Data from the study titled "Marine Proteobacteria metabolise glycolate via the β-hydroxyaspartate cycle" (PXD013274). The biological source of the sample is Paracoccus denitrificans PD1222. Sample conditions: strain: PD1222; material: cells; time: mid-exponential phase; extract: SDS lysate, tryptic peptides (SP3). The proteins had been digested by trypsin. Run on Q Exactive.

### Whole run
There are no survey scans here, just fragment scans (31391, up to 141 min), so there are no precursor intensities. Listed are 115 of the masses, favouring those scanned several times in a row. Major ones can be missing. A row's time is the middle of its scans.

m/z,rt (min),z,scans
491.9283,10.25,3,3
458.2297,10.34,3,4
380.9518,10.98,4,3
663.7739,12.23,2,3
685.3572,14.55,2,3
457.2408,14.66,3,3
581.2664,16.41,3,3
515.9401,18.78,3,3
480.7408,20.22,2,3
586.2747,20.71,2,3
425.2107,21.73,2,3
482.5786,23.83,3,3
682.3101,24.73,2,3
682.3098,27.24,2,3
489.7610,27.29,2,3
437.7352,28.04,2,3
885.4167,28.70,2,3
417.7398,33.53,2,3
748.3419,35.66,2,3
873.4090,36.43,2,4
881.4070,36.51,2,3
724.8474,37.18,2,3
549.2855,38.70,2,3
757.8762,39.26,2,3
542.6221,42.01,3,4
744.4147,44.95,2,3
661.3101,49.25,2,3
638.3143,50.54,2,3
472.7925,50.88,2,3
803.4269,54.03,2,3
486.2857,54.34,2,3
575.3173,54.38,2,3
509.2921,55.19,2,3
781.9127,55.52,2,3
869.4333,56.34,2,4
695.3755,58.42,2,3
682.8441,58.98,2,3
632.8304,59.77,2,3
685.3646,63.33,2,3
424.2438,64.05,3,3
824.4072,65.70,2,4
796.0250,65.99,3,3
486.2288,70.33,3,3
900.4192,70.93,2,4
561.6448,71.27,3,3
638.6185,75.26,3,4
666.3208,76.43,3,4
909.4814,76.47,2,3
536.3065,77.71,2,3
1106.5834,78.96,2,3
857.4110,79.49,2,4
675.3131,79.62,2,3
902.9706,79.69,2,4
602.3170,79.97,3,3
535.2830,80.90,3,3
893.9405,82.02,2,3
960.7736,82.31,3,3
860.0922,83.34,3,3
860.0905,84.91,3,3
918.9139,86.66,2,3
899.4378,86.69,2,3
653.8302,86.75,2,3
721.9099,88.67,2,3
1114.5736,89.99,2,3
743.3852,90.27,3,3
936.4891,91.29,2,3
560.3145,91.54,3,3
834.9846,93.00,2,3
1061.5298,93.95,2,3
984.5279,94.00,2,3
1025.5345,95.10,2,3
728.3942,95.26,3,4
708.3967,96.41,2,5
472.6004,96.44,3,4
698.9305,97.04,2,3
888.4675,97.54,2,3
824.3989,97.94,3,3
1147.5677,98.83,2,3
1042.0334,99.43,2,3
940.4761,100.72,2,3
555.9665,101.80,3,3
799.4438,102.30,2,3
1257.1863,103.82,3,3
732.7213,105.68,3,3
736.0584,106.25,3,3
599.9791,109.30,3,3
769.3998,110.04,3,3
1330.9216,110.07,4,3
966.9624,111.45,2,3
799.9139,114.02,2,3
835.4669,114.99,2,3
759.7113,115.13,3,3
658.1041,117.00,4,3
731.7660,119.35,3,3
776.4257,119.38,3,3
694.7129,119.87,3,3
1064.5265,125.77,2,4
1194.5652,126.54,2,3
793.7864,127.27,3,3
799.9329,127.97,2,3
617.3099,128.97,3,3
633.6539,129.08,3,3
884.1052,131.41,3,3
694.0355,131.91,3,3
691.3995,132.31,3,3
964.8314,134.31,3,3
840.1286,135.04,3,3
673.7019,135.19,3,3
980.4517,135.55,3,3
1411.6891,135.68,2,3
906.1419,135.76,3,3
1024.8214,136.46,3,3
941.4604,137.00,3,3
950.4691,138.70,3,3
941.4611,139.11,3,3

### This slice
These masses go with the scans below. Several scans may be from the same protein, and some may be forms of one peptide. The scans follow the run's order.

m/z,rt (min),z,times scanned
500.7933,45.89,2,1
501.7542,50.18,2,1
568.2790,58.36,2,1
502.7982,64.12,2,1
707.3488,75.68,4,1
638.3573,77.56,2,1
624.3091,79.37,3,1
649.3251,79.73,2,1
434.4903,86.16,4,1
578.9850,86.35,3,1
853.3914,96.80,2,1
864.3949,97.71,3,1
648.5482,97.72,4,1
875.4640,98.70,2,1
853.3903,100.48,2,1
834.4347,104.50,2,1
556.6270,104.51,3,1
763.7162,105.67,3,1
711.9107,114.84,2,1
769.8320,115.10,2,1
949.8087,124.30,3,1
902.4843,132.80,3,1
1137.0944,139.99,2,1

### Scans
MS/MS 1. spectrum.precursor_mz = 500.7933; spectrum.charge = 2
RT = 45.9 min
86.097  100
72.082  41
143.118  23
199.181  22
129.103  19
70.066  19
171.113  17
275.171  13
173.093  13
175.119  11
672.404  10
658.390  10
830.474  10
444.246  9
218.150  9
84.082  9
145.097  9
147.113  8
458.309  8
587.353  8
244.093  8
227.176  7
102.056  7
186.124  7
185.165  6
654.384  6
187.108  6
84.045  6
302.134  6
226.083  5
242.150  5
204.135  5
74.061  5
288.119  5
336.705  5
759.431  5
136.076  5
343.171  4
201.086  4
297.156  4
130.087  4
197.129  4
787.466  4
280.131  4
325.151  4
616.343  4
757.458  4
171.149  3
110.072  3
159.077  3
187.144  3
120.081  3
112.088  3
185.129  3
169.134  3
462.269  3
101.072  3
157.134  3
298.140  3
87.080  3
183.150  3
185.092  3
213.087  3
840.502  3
Ion assignments: [(70.066, "imm. P"), (72.082, "imm. V"), (86.097, "imm. L/I"), (112.088, "imm. R-NH3"), (143.118, "a2"), (159.077, "int(AS)"), (171.113, "b2"), (175.119, "y1"), (185.092, "int(SP)"), (242.150, "b3"), (336.705, "y6++"), (462.269, "y4"), (672.404, "y6"), (759.431, "y7"), (830.474, "y8")]
Candidates: {"AVASPISLSR": "95%"}
Protein: Lytic transglycosylase, catalytic (Pden_0705, A1AZX3)

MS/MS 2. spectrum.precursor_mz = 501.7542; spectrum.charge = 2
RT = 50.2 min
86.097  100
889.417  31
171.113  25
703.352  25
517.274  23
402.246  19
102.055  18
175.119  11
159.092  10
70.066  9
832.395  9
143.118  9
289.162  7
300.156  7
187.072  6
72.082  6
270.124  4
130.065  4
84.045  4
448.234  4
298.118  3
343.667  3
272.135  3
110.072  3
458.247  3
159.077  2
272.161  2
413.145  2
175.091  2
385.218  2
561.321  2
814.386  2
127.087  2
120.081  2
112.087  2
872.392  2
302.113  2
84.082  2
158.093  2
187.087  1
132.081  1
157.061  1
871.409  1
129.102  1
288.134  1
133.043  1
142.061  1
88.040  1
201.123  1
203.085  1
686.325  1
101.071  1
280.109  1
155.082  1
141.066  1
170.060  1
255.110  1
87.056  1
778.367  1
Ion assignments: [(84.045, "imm. E-H2O"), (86.097, "imm. L/I"), (87.056, "imm. N"), (88.040, "imm. D"), (102.055, "imm. E"), (112.087, "imm. R-NH3"), (143.118, "a2"), (158.093, "y1-NH3"), (159.077, "int(GE-CO)"), (159.092, "imm. W"), (171.113, "b2"), (175.119, "y1"), (187.072, "int(GE)"), (272.135, "y2-NH3"), (272.161, "a3"), (289.162, "y2"), (300.156, "b3"), (302.113, "int(WD)"), (343.667, "y5-NH3++"), (385.218, "y3-NH3"), (402.246, "y3"), (517.274, "y4"), (686.325, "y5-NH3"), (703.352, "y5"), (814.386, "y6-H2O"), (832.395, "y6"), (871.409, "y7-H2O"), (872.392, "y7-NH3"), (889.417, "y7")]
Candidates: {"LGEWDLNR": "99%"}
Protein: Carboxynorspermidine/carboxyspermidine decarboxylase (Pden_2956, A1B696)

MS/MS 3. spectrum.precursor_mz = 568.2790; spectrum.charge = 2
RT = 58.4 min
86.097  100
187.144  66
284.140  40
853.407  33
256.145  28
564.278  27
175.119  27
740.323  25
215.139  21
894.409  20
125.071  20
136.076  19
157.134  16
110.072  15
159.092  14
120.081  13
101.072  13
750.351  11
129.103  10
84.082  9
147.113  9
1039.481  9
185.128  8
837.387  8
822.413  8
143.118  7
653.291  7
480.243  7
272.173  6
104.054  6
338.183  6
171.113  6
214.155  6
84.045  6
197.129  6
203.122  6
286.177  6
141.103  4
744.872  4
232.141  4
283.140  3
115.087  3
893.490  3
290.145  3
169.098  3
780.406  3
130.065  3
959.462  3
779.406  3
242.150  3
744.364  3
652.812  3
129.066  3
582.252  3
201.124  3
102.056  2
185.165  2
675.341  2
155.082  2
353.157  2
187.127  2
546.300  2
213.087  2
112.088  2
Ion assignments: [(84.045, "imm. E-H2O"), (86.097, "imm. L/I"), (101.072, "a2"), (102.056, "imm. E"), (112.088, "imm. R-NH3"), (129.066, "b2"), (136.076, "imm. Y"), (159.092, "imm. W"), (175.119, "y1"), (214.155, "a3"), (242.150, "b3"), (338.183, "y2"), (564.278, "y4"), (750.351, "y5"), (837.387, "y6"), (894.409, "y7")]
Candidates: {"AGLGSWPEYR": "99%"}
Protein: Lytic transglycosylase, catalytic (Pden_0705, A1AZX3)

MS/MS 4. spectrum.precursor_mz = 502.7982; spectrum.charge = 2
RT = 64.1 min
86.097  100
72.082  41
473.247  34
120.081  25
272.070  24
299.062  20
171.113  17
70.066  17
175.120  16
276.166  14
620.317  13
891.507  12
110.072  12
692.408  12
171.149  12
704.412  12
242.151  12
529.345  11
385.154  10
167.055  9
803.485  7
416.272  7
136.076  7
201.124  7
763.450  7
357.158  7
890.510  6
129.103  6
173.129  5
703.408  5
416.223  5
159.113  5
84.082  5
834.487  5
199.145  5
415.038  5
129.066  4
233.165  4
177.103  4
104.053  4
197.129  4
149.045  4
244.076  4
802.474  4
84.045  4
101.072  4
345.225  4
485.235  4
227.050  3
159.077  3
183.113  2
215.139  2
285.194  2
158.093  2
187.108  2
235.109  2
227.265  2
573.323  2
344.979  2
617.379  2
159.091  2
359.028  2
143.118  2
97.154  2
Ion assignments: [(86.097, "imm. L/I"), (136.076, "imm. Y"), (143.118, "a2"), (158.093, "y1-NH3"), (171.113, "b2"), (175.120, "y1"), (242.151, "b3"), (345.225, "y3"), (529.345, "y5"), (692.408, "y6"), (763.450, "y7"), (834.487, "y8"), (891.507, "y9")]
Candidates: {"LGAAYLAGLR": "99%"}
Protein: Lytic transglycosylase, catalytic (Pden_0705, A1AZX3)

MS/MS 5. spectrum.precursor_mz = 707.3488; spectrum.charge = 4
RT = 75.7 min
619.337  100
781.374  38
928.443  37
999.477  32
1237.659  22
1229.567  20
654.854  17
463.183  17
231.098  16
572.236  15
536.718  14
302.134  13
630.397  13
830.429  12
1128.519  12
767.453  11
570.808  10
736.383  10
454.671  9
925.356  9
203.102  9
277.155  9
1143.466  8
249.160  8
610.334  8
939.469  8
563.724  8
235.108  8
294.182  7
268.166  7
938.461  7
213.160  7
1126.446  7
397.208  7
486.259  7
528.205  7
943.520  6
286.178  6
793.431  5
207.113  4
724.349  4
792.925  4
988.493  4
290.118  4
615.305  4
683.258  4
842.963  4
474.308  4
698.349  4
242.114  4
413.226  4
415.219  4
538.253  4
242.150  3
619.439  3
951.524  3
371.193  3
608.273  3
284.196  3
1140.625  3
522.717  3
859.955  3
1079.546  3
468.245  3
Ion assignments: [(207.113, "int(YA-CO)"), (213.160, "int(VL)"), (235.108, "int(YA)"), (242.114, "int(PGS)"), (249.160, "int(LY-CO)"), (277.155, "int(LY)"), (284.196, "int(AVL)"), (413.226, "y13+++"), (454.671, "b8-NH3++"), (463.183, "b8++"), (474.308, "y4"), (528.205, "b9-NH3++"), (536.718, "b9++"), (563.724, "b10-NH3++"), (570.808, "y12++"), (572.236, "b10++"), (610.334, "y13-H2O++"), (619.337, "y13++"), (630.397, "y6"), (654.854, "y14++"), (683.258, "b6"), (736.383, "y15++"), (767.453, "y7"), (792.925, "y16++"), (793.431, "y16++ M+1"), (925.356, "b8"), (951.524, "y19++"), (1126.446, "b10-NH3"), (1140.625, "y12"), (1143.466, "b10"), (1237.659, "y13")]
Candidates: {"QHDC(cam)AANQFAVLYAPGSGTAHGVLSVR": "90%"}
Protein: C-lysozyme inhibitor (Pden_3623, A1B846)
Probably mixed in: ALTEAFGSVDEFK/2 at m/z 707.35, with b3 286.178, y2 294.182, b4 415.219, b5 486.259, y4 538.253, y6 724.349, y7 781.374, y8 928.443, y9 999.477, y10 1128.519, y11 1229.567

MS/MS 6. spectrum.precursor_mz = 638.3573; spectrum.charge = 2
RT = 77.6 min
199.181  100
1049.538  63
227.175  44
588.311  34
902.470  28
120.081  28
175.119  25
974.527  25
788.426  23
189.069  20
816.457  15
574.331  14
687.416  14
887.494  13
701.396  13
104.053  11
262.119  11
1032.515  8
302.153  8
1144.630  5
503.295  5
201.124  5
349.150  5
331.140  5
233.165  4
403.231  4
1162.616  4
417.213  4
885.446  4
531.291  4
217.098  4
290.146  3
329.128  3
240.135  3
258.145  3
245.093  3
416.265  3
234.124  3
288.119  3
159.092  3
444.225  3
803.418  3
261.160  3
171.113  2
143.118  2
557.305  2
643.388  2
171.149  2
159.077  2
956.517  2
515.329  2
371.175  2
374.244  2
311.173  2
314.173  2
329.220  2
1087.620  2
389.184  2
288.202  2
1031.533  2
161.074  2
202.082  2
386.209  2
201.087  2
Ion assignments: [(120.081, "imm. F"), (143.118, "int(LG-CO)"), (171.113, "int(LG)"), (175.119, "y1"), (199.181, "a2"), (201.124, "int(SL)"), (202.082, "int(NS)"), (227.175, "b2"), (233.165, "int(IF-CO)"), (234.124, "int(FN-CO)"), (240.135, "int(SLG-H2O)"), (258.145, "int(SLG)"), (261.160, "int(IF)"), (262.119, "int(FN)"), (290.146, "y2"), (331.140, "int(FNS-H2O)"), (349.150, "int(FNS)"), (374.244, "b3"), (403.231, "y3"), (531.291, "y4"), (557.305, "b5-H2O"), (588.311, "y5"), (701.396, "y6"), (788.426, "y7"), (885.446, "y8-NH3"), (902.470, "y8"), (1031.533, "y9-H2O"), (1032.515, "y9-NH3"), (1049.538, "y9"), (1162.616, "y10")]
Candidates: {"IIFNSLGQLDR": "99%"}
Protein: Carboxynorspermidine/carboxyspermidine decarboxylase (Pden_2956, A1B696)
Probably mixed in: MGLSAELANTLR/2 at m/z 638.34, with b2 189.069, y2 288.202, b3 302.153, b4 389.184, y4 503.295, y5 574.331, y6 687.416, y7 816.457, y8 887.494, y9 974.527, y11 1144.630

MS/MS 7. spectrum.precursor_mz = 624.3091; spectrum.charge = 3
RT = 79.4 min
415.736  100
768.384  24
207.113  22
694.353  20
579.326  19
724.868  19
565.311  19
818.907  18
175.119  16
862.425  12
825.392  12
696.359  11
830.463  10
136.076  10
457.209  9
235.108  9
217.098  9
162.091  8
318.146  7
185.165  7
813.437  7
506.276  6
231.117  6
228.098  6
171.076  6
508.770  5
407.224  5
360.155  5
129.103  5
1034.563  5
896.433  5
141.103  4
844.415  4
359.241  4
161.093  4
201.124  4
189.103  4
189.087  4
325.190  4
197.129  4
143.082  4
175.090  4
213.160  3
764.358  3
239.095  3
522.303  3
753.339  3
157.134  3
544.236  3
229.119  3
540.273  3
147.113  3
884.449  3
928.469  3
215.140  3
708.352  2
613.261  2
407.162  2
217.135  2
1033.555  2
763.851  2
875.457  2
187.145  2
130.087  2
Ion assignments: [(161.093, "int(ST-CO)"), (171.076, "int(ST-H2O)"), (175.119, "y1"), (189.087, "int(ST)"), (201.124, "int(DL-CO)"), (207.113, "a2"), (217.098, "b2-H2O"), (229.119, "int(DL)"), (235.108, "b2"), (318.146, "b3-H2O"), (407.224, "y7-NH3++"), (415.736, "y7++"), (506.276, "y4"), (508.770, "y9++"), (565.311, "y10++"), (696.359, "y12++"), (724.868, "y13++"), (768.384, "y14++"), (813.437, "y7-NH3"), (818.907, "y15++"), (830.463, "y7"), (862.425, "y16++"), (928.469, "y8-NH3")]
Candidates: {"FSTSGFDLADPARPFSR": "99%"}
Protein: Carboxynorspermidine/carboxyspermidine decarboxylase (Pden_2956, A1B696)

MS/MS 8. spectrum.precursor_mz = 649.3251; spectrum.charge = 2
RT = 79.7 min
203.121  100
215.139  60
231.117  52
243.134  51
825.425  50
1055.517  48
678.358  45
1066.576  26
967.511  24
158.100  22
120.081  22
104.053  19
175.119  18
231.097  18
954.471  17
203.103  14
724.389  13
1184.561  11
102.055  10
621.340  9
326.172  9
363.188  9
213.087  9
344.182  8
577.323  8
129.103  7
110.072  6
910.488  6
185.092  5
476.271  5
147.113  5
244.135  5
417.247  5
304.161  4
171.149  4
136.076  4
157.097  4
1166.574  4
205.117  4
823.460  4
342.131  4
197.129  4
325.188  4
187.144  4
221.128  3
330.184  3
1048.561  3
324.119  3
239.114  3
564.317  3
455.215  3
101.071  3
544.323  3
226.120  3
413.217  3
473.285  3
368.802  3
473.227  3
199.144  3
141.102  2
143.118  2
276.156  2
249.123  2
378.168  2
Ion assignments: [(102.055, "imm. E"), (120.081, "imm. F"), (175.119, "y1"), (203.103, "int(ET-CO)"), (213.087, "int(ET-H2O)"), (215.139, "a2"), (231.097, "int(ET)"), (243.134, "b2"), (304.161, "y2"), (326.172, "b3-H2O"), (344.182, "b3"), (378.168, "int(TEF)"), (413.217, "y7++"), (417.247, "y3"), (455.215, "b4-H2O"), (473.227, "b4"), (564.317, "y4"), (621.340, "y5"), (678.358, "y6"), (825.425, "y7"), (954.471, "y8"), (1055.517, "y9"), (1184.561, "y10")]
Candidates: {"IETEFGGFLER": "99%"}
Protein: Carboxynorspermidine/carboxyspermidine decarboxylase (Pden_2956, A1B696)
Probably mixed in: MVVGSVFTLSEK/2 at m/z 648.85, with y1 147.113, b2 231.117, y2 276.156, b3 330.184, y3 363.188, y4 476.271, y5 577.323, y6 724.389, y7 823.460, y8 910.488, y9 967.511, y10 1066.576

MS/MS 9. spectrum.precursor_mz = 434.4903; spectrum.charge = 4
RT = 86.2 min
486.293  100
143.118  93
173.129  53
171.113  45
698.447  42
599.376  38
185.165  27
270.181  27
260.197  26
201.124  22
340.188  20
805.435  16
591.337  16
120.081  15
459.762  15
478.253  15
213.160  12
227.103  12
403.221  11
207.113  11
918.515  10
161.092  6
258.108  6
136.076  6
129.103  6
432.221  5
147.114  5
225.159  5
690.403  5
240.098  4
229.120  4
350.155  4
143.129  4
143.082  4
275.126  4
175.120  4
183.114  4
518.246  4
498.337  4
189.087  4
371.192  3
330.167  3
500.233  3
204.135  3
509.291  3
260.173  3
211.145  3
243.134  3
Ion assignments: [(129.103, "y1-H2O"), (147.114, "y1"), (161.092, "a2"), (189.087, "b2"), (204.135, "y2"), (258.108, "b3-H2O"), (371.192, "b4-H2O"), (403.221, "y7++"), (459.762, "y8++"), (478.253, "y4"), (500.233, "b5-H2O"), (509.291, "y9++"), (518.246, "b5"), (591.337, "y5"), (690.403, "y6"), (805.435, "y7"), (918.515, "y8")]
Candidates: {"STSLEVTVLDVIHHGK": "99%"}
Protein: Carboxynorspermidine/carboxyspermidine decarboxylase (Pden_2956, A1B696)

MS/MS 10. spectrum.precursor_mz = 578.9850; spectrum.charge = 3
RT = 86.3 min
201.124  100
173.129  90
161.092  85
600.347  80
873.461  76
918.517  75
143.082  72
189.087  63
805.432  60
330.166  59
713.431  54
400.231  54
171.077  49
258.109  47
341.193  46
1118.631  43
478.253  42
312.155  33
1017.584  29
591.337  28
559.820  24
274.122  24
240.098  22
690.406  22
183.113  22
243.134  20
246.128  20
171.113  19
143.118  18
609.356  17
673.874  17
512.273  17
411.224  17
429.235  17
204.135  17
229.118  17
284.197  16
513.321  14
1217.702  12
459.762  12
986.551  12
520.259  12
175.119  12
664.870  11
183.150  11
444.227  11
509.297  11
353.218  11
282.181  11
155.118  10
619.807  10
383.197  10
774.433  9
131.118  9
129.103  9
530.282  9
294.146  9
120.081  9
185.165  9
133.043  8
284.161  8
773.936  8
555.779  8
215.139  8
The same neutral mass as scan 9, in a different charge state and at about the same time. Recurring here: scan 9's y2, y4, y5, y6, y7, y8, y8++ and y9++.
Ion assignments: [(129.103, "y1-H2O"), (161.092, "a2"), (171.077, "b2-H2O"), (173.129, "int(SL-CO)"), (183.113, "int(SL-H2O)"), (189.087, "b2"), (201.124, "int(SL)"), (204.135, "y2"), (215.139, "int(LE-CO)"), (229.118, "int(EV)"), (243.134, "int(LE)"), (258.109, "b3-H2O"), (312.155, "int(SLE-H2O)"), (330.166, "int(SLE)"), (341.193, "y3"), (429.235, "int(SLEV)"), (459.762, "y8++"), (478.253, "y4"), (509.297, "y9++"), (559.820, "y10++"), (591.337, "y5"), (600.347, "y11-H2O++"), (609.356, "y11++"), (664.870, "y12-H2O++"), (673.874, "y12++"), (690.406, "y6"), (773.936, "y14++"), (774.433, "y14++ M+1"), (805.432, "y7"), (918.517, "y8"), (1017.584, "y9"), (1118.631, "y10"), (1217.702, "y11")]
Candidates: {"STSLEVTVLDVIHHGK": "99%"}
Protein: Carboxynorspermidine/carboxyspermidine decarboxylase (Pden_2956, A1B696)
Probably mixed in: GLIC(cam)LSLPGAR/2 at m/z 578.83, with b2 171.113, y1 175.119, b3 284.197, y4 400.231, b4 444.227, y7 713.431, y8 873.461, y9 986.551

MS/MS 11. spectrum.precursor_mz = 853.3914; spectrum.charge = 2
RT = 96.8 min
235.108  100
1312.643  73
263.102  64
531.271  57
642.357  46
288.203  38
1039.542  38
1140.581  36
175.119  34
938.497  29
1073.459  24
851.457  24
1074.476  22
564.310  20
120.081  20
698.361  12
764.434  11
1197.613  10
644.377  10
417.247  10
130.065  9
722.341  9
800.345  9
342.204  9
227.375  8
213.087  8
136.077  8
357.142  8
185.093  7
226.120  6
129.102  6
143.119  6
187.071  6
Ion assignments: [(120.081, "imm. F"), (175.119, "y1"), (235.108, "a2"), (263.102, "b2"), (288.203, "y2"), (417.247, "y3"), (564.310, "y4"), (722.341, "y13++"), (764.434, "y6"), (851.457, "y7"), (938.497, "y8"), (1039.542, "y9"), (1140.581, "y10"), (1197.613, "y11"), (1312.643, "y12")]
Candidates: {"DFMDGTTSSSLFELR": "99%"}
Protein: Carboxynorspermidine/carboxyspermidine decarboxylase (Pden_2956, A1B696)

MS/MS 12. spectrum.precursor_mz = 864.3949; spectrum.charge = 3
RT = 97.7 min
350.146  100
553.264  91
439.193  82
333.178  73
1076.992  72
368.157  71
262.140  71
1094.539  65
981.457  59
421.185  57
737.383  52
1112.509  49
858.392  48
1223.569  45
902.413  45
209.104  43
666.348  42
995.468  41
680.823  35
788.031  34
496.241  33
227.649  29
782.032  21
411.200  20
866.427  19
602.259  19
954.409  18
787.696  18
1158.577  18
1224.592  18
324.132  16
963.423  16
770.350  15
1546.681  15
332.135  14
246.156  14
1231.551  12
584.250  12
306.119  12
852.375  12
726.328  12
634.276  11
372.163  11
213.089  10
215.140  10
Ion assignments: [(209.104, "int(HA)"), (213.089, "b2-H2O"), (262.140, "y2"), (324.132, "int(ADH)"), (333.178, "y3"), (350.146, "b3-H2O"), (368.157, "b3"), (411.200, "a4"), (421.185, "b4-H2O"), (439.193, "b4"), (496.241, "y4"), (553.264, "y5"), (584.250, "b5-H2O"), (602.259, "b5"), (666.348, "y6"), (680.823, "y12++"), (737.383, "y7"), (770.350, "b7-H2O"), (787.696, "y21+++"), (788.031, "y21+++ M+1"), (858.392, "precursor-H2O+++"), (866.427, "y8"), (902.413, "y16++"), (954.409, "b17-H2O++"), (963.423, "b17++"), (981.457, "y9"), (995.468, "y18++"), (1076.992, "y19++"), (1094.539, "y10"), (1112.509, "y20++"), (1223.569, "y11"), (1231.551, "b11")]
Candidates: {"ETHAYSVAWADHEIDEALGYADK": "99%"}
Protein: Carboxynorspermidine/carboxyspermidine decarboxylase (Pden_2956, A1B696)

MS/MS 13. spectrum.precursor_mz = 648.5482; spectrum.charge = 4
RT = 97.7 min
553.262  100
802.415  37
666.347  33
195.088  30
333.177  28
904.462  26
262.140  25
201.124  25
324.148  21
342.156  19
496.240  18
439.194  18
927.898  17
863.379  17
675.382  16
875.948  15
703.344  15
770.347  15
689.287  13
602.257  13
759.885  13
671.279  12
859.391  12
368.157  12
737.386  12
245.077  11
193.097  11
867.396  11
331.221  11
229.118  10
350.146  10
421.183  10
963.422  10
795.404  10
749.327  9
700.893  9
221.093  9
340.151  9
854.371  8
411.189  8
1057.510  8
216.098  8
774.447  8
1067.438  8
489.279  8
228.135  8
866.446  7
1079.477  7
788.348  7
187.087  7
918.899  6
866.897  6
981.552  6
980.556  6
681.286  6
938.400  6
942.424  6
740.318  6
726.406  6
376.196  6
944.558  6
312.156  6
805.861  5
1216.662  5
The same neutral mass as scan 12, at another charge and at about the same time. Recurring here: that scan's b5, b17++, y2, y3, y4, y5, y6 and y7.
Ion assignments: [(193.097, "int(GY-CO)"), (201.124, "int(ID-CO)"), (221.093, "int(GY)"), (229.118, "int(ID)"), (245.077, "int(DE)"), (262.140, "y2"), (333.177, "y3"), (350.146, "b3-H2O"), (368.157, "b3"), (421.183, "b4-H2O"), (439.194, "b4"), (496.240, "y4"), (553.262, "y5"), (602.257, "b5"), (666.347, "y6"), (671.279, "b6-H2O"), (689.287, "b6"), (737.386, "y7"), (740.318, "b13-H2O++"), (749.327, "b13++"), (770.347, "b7-H2O"), (805.861, "b14++"), (854.371, "b15-H2O++"), (859.391, "b8"), (863.379, "b15++"), (866.897, "y15++"), (867.396, "y15++ M+1"), (918.899, "b16-H2O++"), (927.898, "b16++"), (963.422, "b17++")]
Candidates: {"ETHAYSVAWADHEIDEALGYADK": "99%"}
Protein: Carboxynorspermidine/carboxyspermidine decarboxylase (Pden_2956, A1B696)

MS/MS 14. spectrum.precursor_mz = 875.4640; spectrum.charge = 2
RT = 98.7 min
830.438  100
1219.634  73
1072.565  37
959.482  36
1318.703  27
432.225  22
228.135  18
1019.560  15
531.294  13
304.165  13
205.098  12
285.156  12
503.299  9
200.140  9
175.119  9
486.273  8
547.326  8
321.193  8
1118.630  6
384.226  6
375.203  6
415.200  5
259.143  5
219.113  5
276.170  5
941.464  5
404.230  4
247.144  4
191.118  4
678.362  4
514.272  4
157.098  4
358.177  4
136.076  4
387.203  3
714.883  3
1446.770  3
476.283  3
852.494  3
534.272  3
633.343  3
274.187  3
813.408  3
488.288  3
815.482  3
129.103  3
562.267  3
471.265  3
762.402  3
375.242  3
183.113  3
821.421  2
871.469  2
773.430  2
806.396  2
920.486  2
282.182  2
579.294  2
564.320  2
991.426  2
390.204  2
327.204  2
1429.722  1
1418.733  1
Ion assignments: [(129.103, "int(GV-CO)"), (157.098, "int(GV)"), (175.119, "y1"), (200.140, "int(VQ-CO)"), (205.098, "b2"), (228.135, "int(VQ)"), (247.144, "int(VF)"), (259.143, "y2-NH3"), (276.170, "y2"), (285.156, "int(GVQ)"), (304.165, "b3"), (327.204, "int(VQV)"), (375.203, "int(QVF)"), (384.226, "int(GVQV)"), (390.204, "int(FLE)"), (404.230, "a4"), (415.200, "b4-NH3"), (432.225, "b4"), (476.283, "y4"), (488.288, "int(QVFL)"), (503.299, "a5"), (514.272, "b5-NH3"), (531.294, "b5"), (547.326, "y5"), (678.362, "b6"), (714.883, "y13-H2O++"), (813.408, "y8-NH3"), (830.438, "y8"), (920.486, "b8"), (941.464, "y9-H2O"), (959.482, "y9"), (1072.565, "y10"), (1219.634, "y11"), (1318.703, "y12"), (1446.770, "y13")]
Candidates: {"FGVQVFLEPGEASITR": "99%"}
Protein: Carboxynorspermidine/carboxyspermidine decarboxylase (Pden_2956, A1B696)

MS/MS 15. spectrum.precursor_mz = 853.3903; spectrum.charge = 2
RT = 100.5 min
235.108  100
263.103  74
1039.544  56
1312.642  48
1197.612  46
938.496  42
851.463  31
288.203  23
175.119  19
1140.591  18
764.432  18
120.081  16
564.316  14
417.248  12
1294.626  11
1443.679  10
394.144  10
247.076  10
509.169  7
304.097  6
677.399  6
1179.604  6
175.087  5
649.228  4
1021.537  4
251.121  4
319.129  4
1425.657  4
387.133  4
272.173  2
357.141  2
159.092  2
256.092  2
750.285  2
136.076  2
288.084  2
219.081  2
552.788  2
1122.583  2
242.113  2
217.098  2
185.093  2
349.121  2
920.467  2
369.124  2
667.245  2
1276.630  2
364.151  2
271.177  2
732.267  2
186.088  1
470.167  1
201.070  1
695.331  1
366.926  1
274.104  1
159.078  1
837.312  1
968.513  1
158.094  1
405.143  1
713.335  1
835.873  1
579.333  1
Same precursor as scan 11, but 4 min later. Recurring here: scan 11's y4, y6, y7, y8, y9, y10, y11 and y12.
Ion assignments: [(120.081, "imm. F"), (158.094, "y1-NH3"), (159.078, "int(GT)"), (175.119, "y1"), (219.081, "int(MD-CO)"), (235.108, "a2"), (247.076, "int(MD)"), (256.092, "int(DGT-H2O)"), (263.103, "b2"), (271.177, "y2-NH3"), (274.104, "int(DGT)"), (288.203, "y2"), (304.097, "int(MDG)"), (394.144, "b3"), (405.143, "int(MDGT)"), (417.248, "y3"), (509.169, "b4"), (564.316, "y4"), (649.228, "b6-H2O"), (667.245, "b6"), (677.399, "y5"), (713.335, "y13-H2O++"), (750.285, "b7-H2O"), (764.432, "y6"), (837.312, "b8-H2O"), (851.463, "y7"), (938.496, "y8"), (1021.537, "y9-H2O"), (1039.544, "y9"), (1122.583, "y10-H2O"), (1140.591, "y10"), (1179.604, "y11-H2O"), (1197.612, "y11"), (1294.626, "y12-H2O"), (1312.642, "y12"), (1443.679, "y13")]
Candidates: {"DFMDGTTSSSLFELR": "99%"}
Protein: Carboxynorspermidine/carboxyspermidine decarboxylase (Pden_2956, A1B696)

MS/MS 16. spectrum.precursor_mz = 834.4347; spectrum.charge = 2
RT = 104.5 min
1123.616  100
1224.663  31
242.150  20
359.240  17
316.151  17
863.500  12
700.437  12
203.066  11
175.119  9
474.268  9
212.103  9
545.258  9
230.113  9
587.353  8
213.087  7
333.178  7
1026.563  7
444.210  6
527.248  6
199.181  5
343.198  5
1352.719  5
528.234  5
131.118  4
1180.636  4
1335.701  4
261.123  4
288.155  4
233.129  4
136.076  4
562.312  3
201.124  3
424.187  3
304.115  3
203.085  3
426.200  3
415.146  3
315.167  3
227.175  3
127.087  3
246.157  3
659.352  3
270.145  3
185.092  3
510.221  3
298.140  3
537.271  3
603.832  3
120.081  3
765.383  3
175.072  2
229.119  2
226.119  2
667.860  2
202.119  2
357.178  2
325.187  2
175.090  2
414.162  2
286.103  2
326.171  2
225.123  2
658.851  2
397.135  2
Ion assignments: [(136.076, "imm. Y"), (175.072, "a2"), (175.119, "y1"), (199.181, "int(LI-CO)"), (201.124, "int(DL-CO)"), (202.119, "int(QT-CO)"), (203.066, "b2"), (212.103, "int(QT-H2O)"), (227.175, "int(LI)"), (229.119, "int(DL)"), (230.113, "int(QT)"), (233.129, "int(PY-CO)"), (242.150, "int(LQ)"), (246.157, "y2"), (261.123, "int(PY)"), (288.155, "a3"), (298.140, "b3-H2O"), (316.151, "b3"), (325.187, "int(LQT-H2O)"), (343.198, "int(LQT)"), (357.178, "int(DLQ)"), (359.240, "y3"), (424.187, "int(PYY)"), (426.200, "b4-H2O"), (444.210, "b4"), (474.268, "y4"), (527.248, "b5-H2O"), (528.234, "b5-NH3"), (537.271, "int(PYYL)"), (545.258, "b5"), (562.312, "y9++"), (587.353, "y5"), (603.832, "y10-H2O++"), (667.860, "y11-H2O++"), (700.437, "y6"), (765.383, "int(PYYLID)"), (863.500, "y7"), (1026.563, "y8"), (1123.616, "y9"), (1224.663, "y10"), (1335.701, "y11-NH3"), (1352.719, "y11")]
Candidates: {"SDLQTPYYLIDLAR": "99%"}
Protein: Carboxynorspermidine/carboxyspermidine decarboxylase (Pden_2956, A1B696)

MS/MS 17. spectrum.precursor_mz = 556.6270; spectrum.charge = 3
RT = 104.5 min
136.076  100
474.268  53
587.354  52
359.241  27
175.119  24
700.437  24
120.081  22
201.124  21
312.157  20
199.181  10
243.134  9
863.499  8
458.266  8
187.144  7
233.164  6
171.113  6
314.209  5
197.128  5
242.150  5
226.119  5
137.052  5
Same neutral mass as scan 16, at another charge and at about the same time. Recurring here: that scan's y1, y3, y4, y5, y6 and y7.
Ion assignments: [(136.076, "imm. Y"), (175.119, "y1"), (242.150, "int(LQ)"), (359.241, "y3"), (474.268, "y4"), (587.354, "y5"), (700.437, "y6"), (863.499, "y7")]
Candidates: {"SDLQTPYYLIDLAR": "90%"}
Protein: Carboxynorspermidine/carboxyspermidine decarboxylase (Pden_2956, A1B696)

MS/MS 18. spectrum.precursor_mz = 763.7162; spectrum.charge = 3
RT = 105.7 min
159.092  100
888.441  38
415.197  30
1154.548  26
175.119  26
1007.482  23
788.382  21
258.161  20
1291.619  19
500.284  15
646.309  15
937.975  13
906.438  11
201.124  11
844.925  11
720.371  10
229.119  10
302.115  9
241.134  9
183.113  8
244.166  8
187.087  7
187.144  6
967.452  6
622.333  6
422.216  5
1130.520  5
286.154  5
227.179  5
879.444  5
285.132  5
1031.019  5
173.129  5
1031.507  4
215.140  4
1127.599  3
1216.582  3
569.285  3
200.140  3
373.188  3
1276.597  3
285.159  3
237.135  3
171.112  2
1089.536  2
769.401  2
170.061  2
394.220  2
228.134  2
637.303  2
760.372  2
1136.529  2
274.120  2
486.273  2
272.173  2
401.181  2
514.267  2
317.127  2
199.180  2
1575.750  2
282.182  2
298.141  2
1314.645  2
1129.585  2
Ion assignments: [(159.092, "imm. W"), (171.112, "int(LG)"), (175.119, "y1"), (201.124, "a2"), (228.134, "int(LGG)"), (229.119, "b2"), (258.161, "int(WV-CO)"), (274.120, "int(DW-CO)"), (286.154, "int(WV)"), (302.115, "int(DW)"), (373.188, "int(WVS)"), (401.181, "int(DWV)"), (415.197, "b3"), (486.273, "a4"), (500.284, "y4"), (514.267, "b4"), (637.303, "y11-H2O++"), (646.309, "y11++"), (720.371, "y6"), (788.382, "y15++"), (844.925, "y16++"), (879.444, "y17-H2O++"), (888.441, "y17++"), (906.438, "y8"), (937.975, "y18++"), (1007.482, "y9"), (1031.019, "y19++"), (1136.529, "y10-H2O"), (1154.548, "y10"), (1291.619, "y11"), (1575.750, "y15")]
Candidates: {"LDWVSLGGGIHFTGEGYPLDR": "99%"}
Protein: Carboxynorspermidine/carboxyspermidine decarboxylase (Pden_2956, A1B696)

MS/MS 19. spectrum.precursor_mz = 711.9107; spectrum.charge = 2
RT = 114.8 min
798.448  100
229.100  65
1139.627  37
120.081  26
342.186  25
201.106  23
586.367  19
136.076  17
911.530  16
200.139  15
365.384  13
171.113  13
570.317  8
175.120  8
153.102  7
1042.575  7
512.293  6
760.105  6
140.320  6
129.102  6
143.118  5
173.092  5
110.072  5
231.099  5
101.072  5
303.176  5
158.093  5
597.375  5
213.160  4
Ion assignments: [(143.118, "a2"), (153.102, "b2-H2O"), (158.093, "y1-NH3"), (171.113, "b2"), (175.120, "y1"), (201.106, "int(PM-CO)"), (229.100, "int(PM)"), (303.176, "y3"), (342.186, "int(LPM)"), (512.293, "b5"), (570.317, "y11++"), (586.367, "y6"), (798.448, "y8"), (911.530, "y9"), (1042.575, "y10"), (1139.627, "y11")]
Candidates: {"LGLPMLPDLAVAGR": "99%"}
Protein: Lytic transglycosylase, catalytic (Pden_0705, A1AZX3)

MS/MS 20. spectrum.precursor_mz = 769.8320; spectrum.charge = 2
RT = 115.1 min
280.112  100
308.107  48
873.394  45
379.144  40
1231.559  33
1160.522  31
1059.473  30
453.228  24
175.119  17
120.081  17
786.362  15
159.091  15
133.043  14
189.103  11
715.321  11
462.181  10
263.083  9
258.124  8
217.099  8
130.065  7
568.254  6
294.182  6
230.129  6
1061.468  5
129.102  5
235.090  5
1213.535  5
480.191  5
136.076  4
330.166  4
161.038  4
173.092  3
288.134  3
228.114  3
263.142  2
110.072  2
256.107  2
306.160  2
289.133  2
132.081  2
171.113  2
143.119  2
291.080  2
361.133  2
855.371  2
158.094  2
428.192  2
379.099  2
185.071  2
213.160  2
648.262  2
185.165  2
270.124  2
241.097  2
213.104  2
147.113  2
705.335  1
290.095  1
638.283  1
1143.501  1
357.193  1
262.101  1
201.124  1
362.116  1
Ion assignments: [(120.081, "imm. F"), (133.043, "a1"), (158.094, "y1-NH3"), (159.091, "imm. W"), (173.092, "int(AT)"), (175.119, "y1"), (270.124, "int(TW-H2O)"), (280.112, "a2"), (288.134, "int(TW)"), (289.133, "y2-NH3"), (290.095, "b2-H2O"), (306.160, "y2"), (308.107, "b2"), (361.133, "b3-H2O"), (379.144, "b3"), (428.192, "y7-H2O++"), (453.228, "y3"), (462.181, "b4-H2O"), (480.191, "b4"), (568.254, "y4"), (648.262, "b5-H2O"), (715.321, "y5"), (786.362, "y6"), (873.394, "y7"), (1059.473, "y8"), (1143.501, "y9-NH3"), (1160.522, "y9"), (1231.559, "y10")]
Candidates: {"C(cam)FATWSAFDFMR": "99%"}
Protein: Carboxynorspermidine/carboxyspermidine decarboxylase (Pden_2956, A1B696)

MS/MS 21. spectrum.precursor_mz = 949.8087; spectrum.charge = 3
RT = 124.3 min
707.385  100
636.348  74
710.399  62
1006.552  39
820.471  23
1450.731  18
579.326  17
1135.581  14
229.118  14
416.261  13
Ion assignments: [(229.118, "int(DL)"), (416.261, "y4"), (579.326, "y5"), (636.348, "y6"), (707.385, "y7"), (710.399, "b7"), (820.471, "y8"), (1006.552, "y9"), (1135.581, "y10"), (1450.731, "y13")]
Candidates: {"LAAGHFLPPGSDAYSDLEWLAGYGALR": "90%"}
Protein: Lytic transglycosylase, catalytic (Pden_0705, A1AZX3)

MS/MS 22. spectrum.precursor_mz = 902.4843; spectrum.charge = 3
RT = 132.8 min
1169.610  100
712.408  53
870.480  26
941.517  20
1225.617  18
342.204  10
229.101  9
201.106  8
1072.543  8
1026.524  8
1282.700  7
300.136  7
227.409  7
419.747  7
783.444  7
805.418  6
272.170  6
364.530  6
Ion assignments: [(201.106, "int(PM-CO)"), (229.101, "int(PM)"), (300.136, "int(PMA)"), (342.204, "b3"), (712.408, "y7"), (783.444, "y8"), (870.480, "y9"), (941.517, "y10"), (1026.524, "b9"), (1072.543, "y11"), (1169.610, "y12"), (1225.617, "b11"), (1282.700, "y13")]
Candidates: {"LLDLGEWQAAQVVLPMASAPAQALGR": "90%"}
Protein: Lytic transglycosylase, catalytic (Pden_0705, A1AZX3)

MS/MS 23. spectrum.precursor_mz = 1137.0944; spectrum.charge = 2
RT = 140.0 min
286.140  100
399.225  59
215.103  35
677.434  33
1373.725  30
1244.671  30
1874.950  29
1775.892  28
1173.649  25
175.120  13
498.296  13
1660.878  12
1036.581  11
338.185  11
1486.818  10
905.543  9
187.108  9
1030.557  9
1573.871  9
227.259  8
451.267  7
Ion assignments: [(175.120, "y1"), (187.108, "a2"), (215.103, "b2"), (286.140, "b3"), (338.185, "y2"), (399.225, "b4"), (451.267, "y3"), (498.296, "b5"), (677.434, "y5"), (905.543, "y7"), (1036.581, "y8"), (1173.649, "y9"), (1244.671, "y10"), (1373.725, "y11"), (1486.818, "y12"), (1573.871, "y13"), (1660.878, "y14"), (1775.892, "y15"), (1874.950, "y16")]
Candidates: {"DVAIVDSSIEAHMLDLLIYR": "99%"}
Protein: Carboxynorspermidine/carboxyspermidine decarboxylase (Pden_2956, A1B696)

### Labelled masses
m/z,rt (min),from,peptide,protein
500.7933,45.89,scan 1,AVASPISLSR,"Lytic transglycosylase, catalytic (A1AZX3)"
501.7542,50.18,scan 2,LGEWDLNR,Carboxynorspermidine/carboxyspermidine decarboxylase (A1B696)
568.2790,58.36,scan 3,AGLGSWPEYR,"Lytic transglycosylase, catalytic (A1AZX3)"
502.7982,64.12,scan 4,LGAAYLAGLR,"Lytic transglycosylase, catalytic (A1AZX3)"
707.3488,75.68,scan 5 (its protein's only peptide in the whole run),QHDC(cam)AANQFAVLYAPGSGTAHGVLSVR,C-lysozyme inhibitor (A1B846) (rests on one peptide)
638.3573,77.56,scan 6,IIFNSLGQLDR,Carboxynorspermidine/carboxyspermidine decarboxylase (A1B696)
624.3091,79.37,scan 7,FSTSGFDLADPARPFSR,Carboxynorspermidine/carboxyspermidine decarboxylase (A1B696)
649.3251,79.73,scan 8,IETEFGGFLER,Carboxynorspermidine/carboxyspermidine decarboxylase (A1B696)
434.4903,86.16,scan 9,STSLEVTVLDVIHHGK,Carboxynorspermidine/carboxyspermidine decarboxylase (A1B696)
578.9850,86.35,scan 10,STSLEVTVLDVIHHGK,Carboxynorspermidine/carboxyspermidine decarboxylase (A1B696)
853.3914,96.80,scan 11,DFMDGTTSSSLFELR,Carboxynorspermidine/carboxyspermidine decarboxylase (A1B696)
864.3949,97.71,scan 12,ETHAYSVAWADHEIDEALGYADK,Carboxynorspermidine/carboxyspermidine decarboxylase (A1B696)
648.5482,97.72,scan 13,ETHAYSVAWADHEIDEALGYADK,Carboxynorspermidine/carboxyspermidine decarboxylase (A1B696)
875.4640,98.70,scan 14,FGVQVFLEPGEASITR,Carboxynorspermidine/carboxyspermidine decarboxylase (A1B696)
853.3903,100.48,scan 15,DFMDGTTSSSLFELR,Carboxynorspermidine/carboxyspermidine decarboxylase (A1B696)
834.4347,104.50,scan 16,SDLQTPYYLIDLAR,Carboxynorspermidine/carboxyspermidine decarboxylase (A1B696)
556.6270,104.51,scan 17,SDLQTPYYLIDLAR,Carboxynorspermidine/carboxyspermidine decarboxylase (A1B696)
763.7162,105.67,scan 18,LDWVSLGGGIHFTGEGYPLDR,Carboxynorspermidine/carboxyspermidine decarboxylase (A1B696)
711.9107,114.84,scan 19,LGLPMLPDLAVAGR,"Lytic transglycosylase, catalytic (A1AZX3)"
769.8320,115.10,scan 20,C(cam)FATWSAFDFMR,Carboxynorspermidine/carboxyspermidine decarboxylase (A1B696)
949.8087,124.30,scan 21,LAAGHFLPPGSDAYSDLEWLAGYGALR,"Lytic transglycosylase, catalytic (A1AZX3)"
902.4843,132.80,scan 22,LLDLGEWQAAQVVLPMASAPAQALGR,"Lytic transglycosylase, catalytic (A1AZX3)"
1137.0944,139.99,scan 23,DVAIVDSSIEAHMLDLLIYR,Carboxynorspermidine/carboxyspermidine decarboxylase (A1B696)

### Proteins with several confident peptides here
- Scans 1, 3, 4, 19, 21 and 22: 6 peptides of Lytic transglycosylase, catalytic (Pden_0705, A1AZX3). These scans cover residues 68-77, 179-204, 293-319, 336-345, 386-399 and 558-567 of its 716 residues.
- Scans 2, 6, 7, 8, 9, 10, 11, 12, 13, 14, 15, 16, 17, 18, 20 and 23: 12 peptides of Carboxynorspermidine/carboxyspermidine decarboxylase (Pden_2956, A1B696). These scans cover residues 2-15, 40-66, 75-108, 128-152, 184-215 and 227-278 of its 368 residues.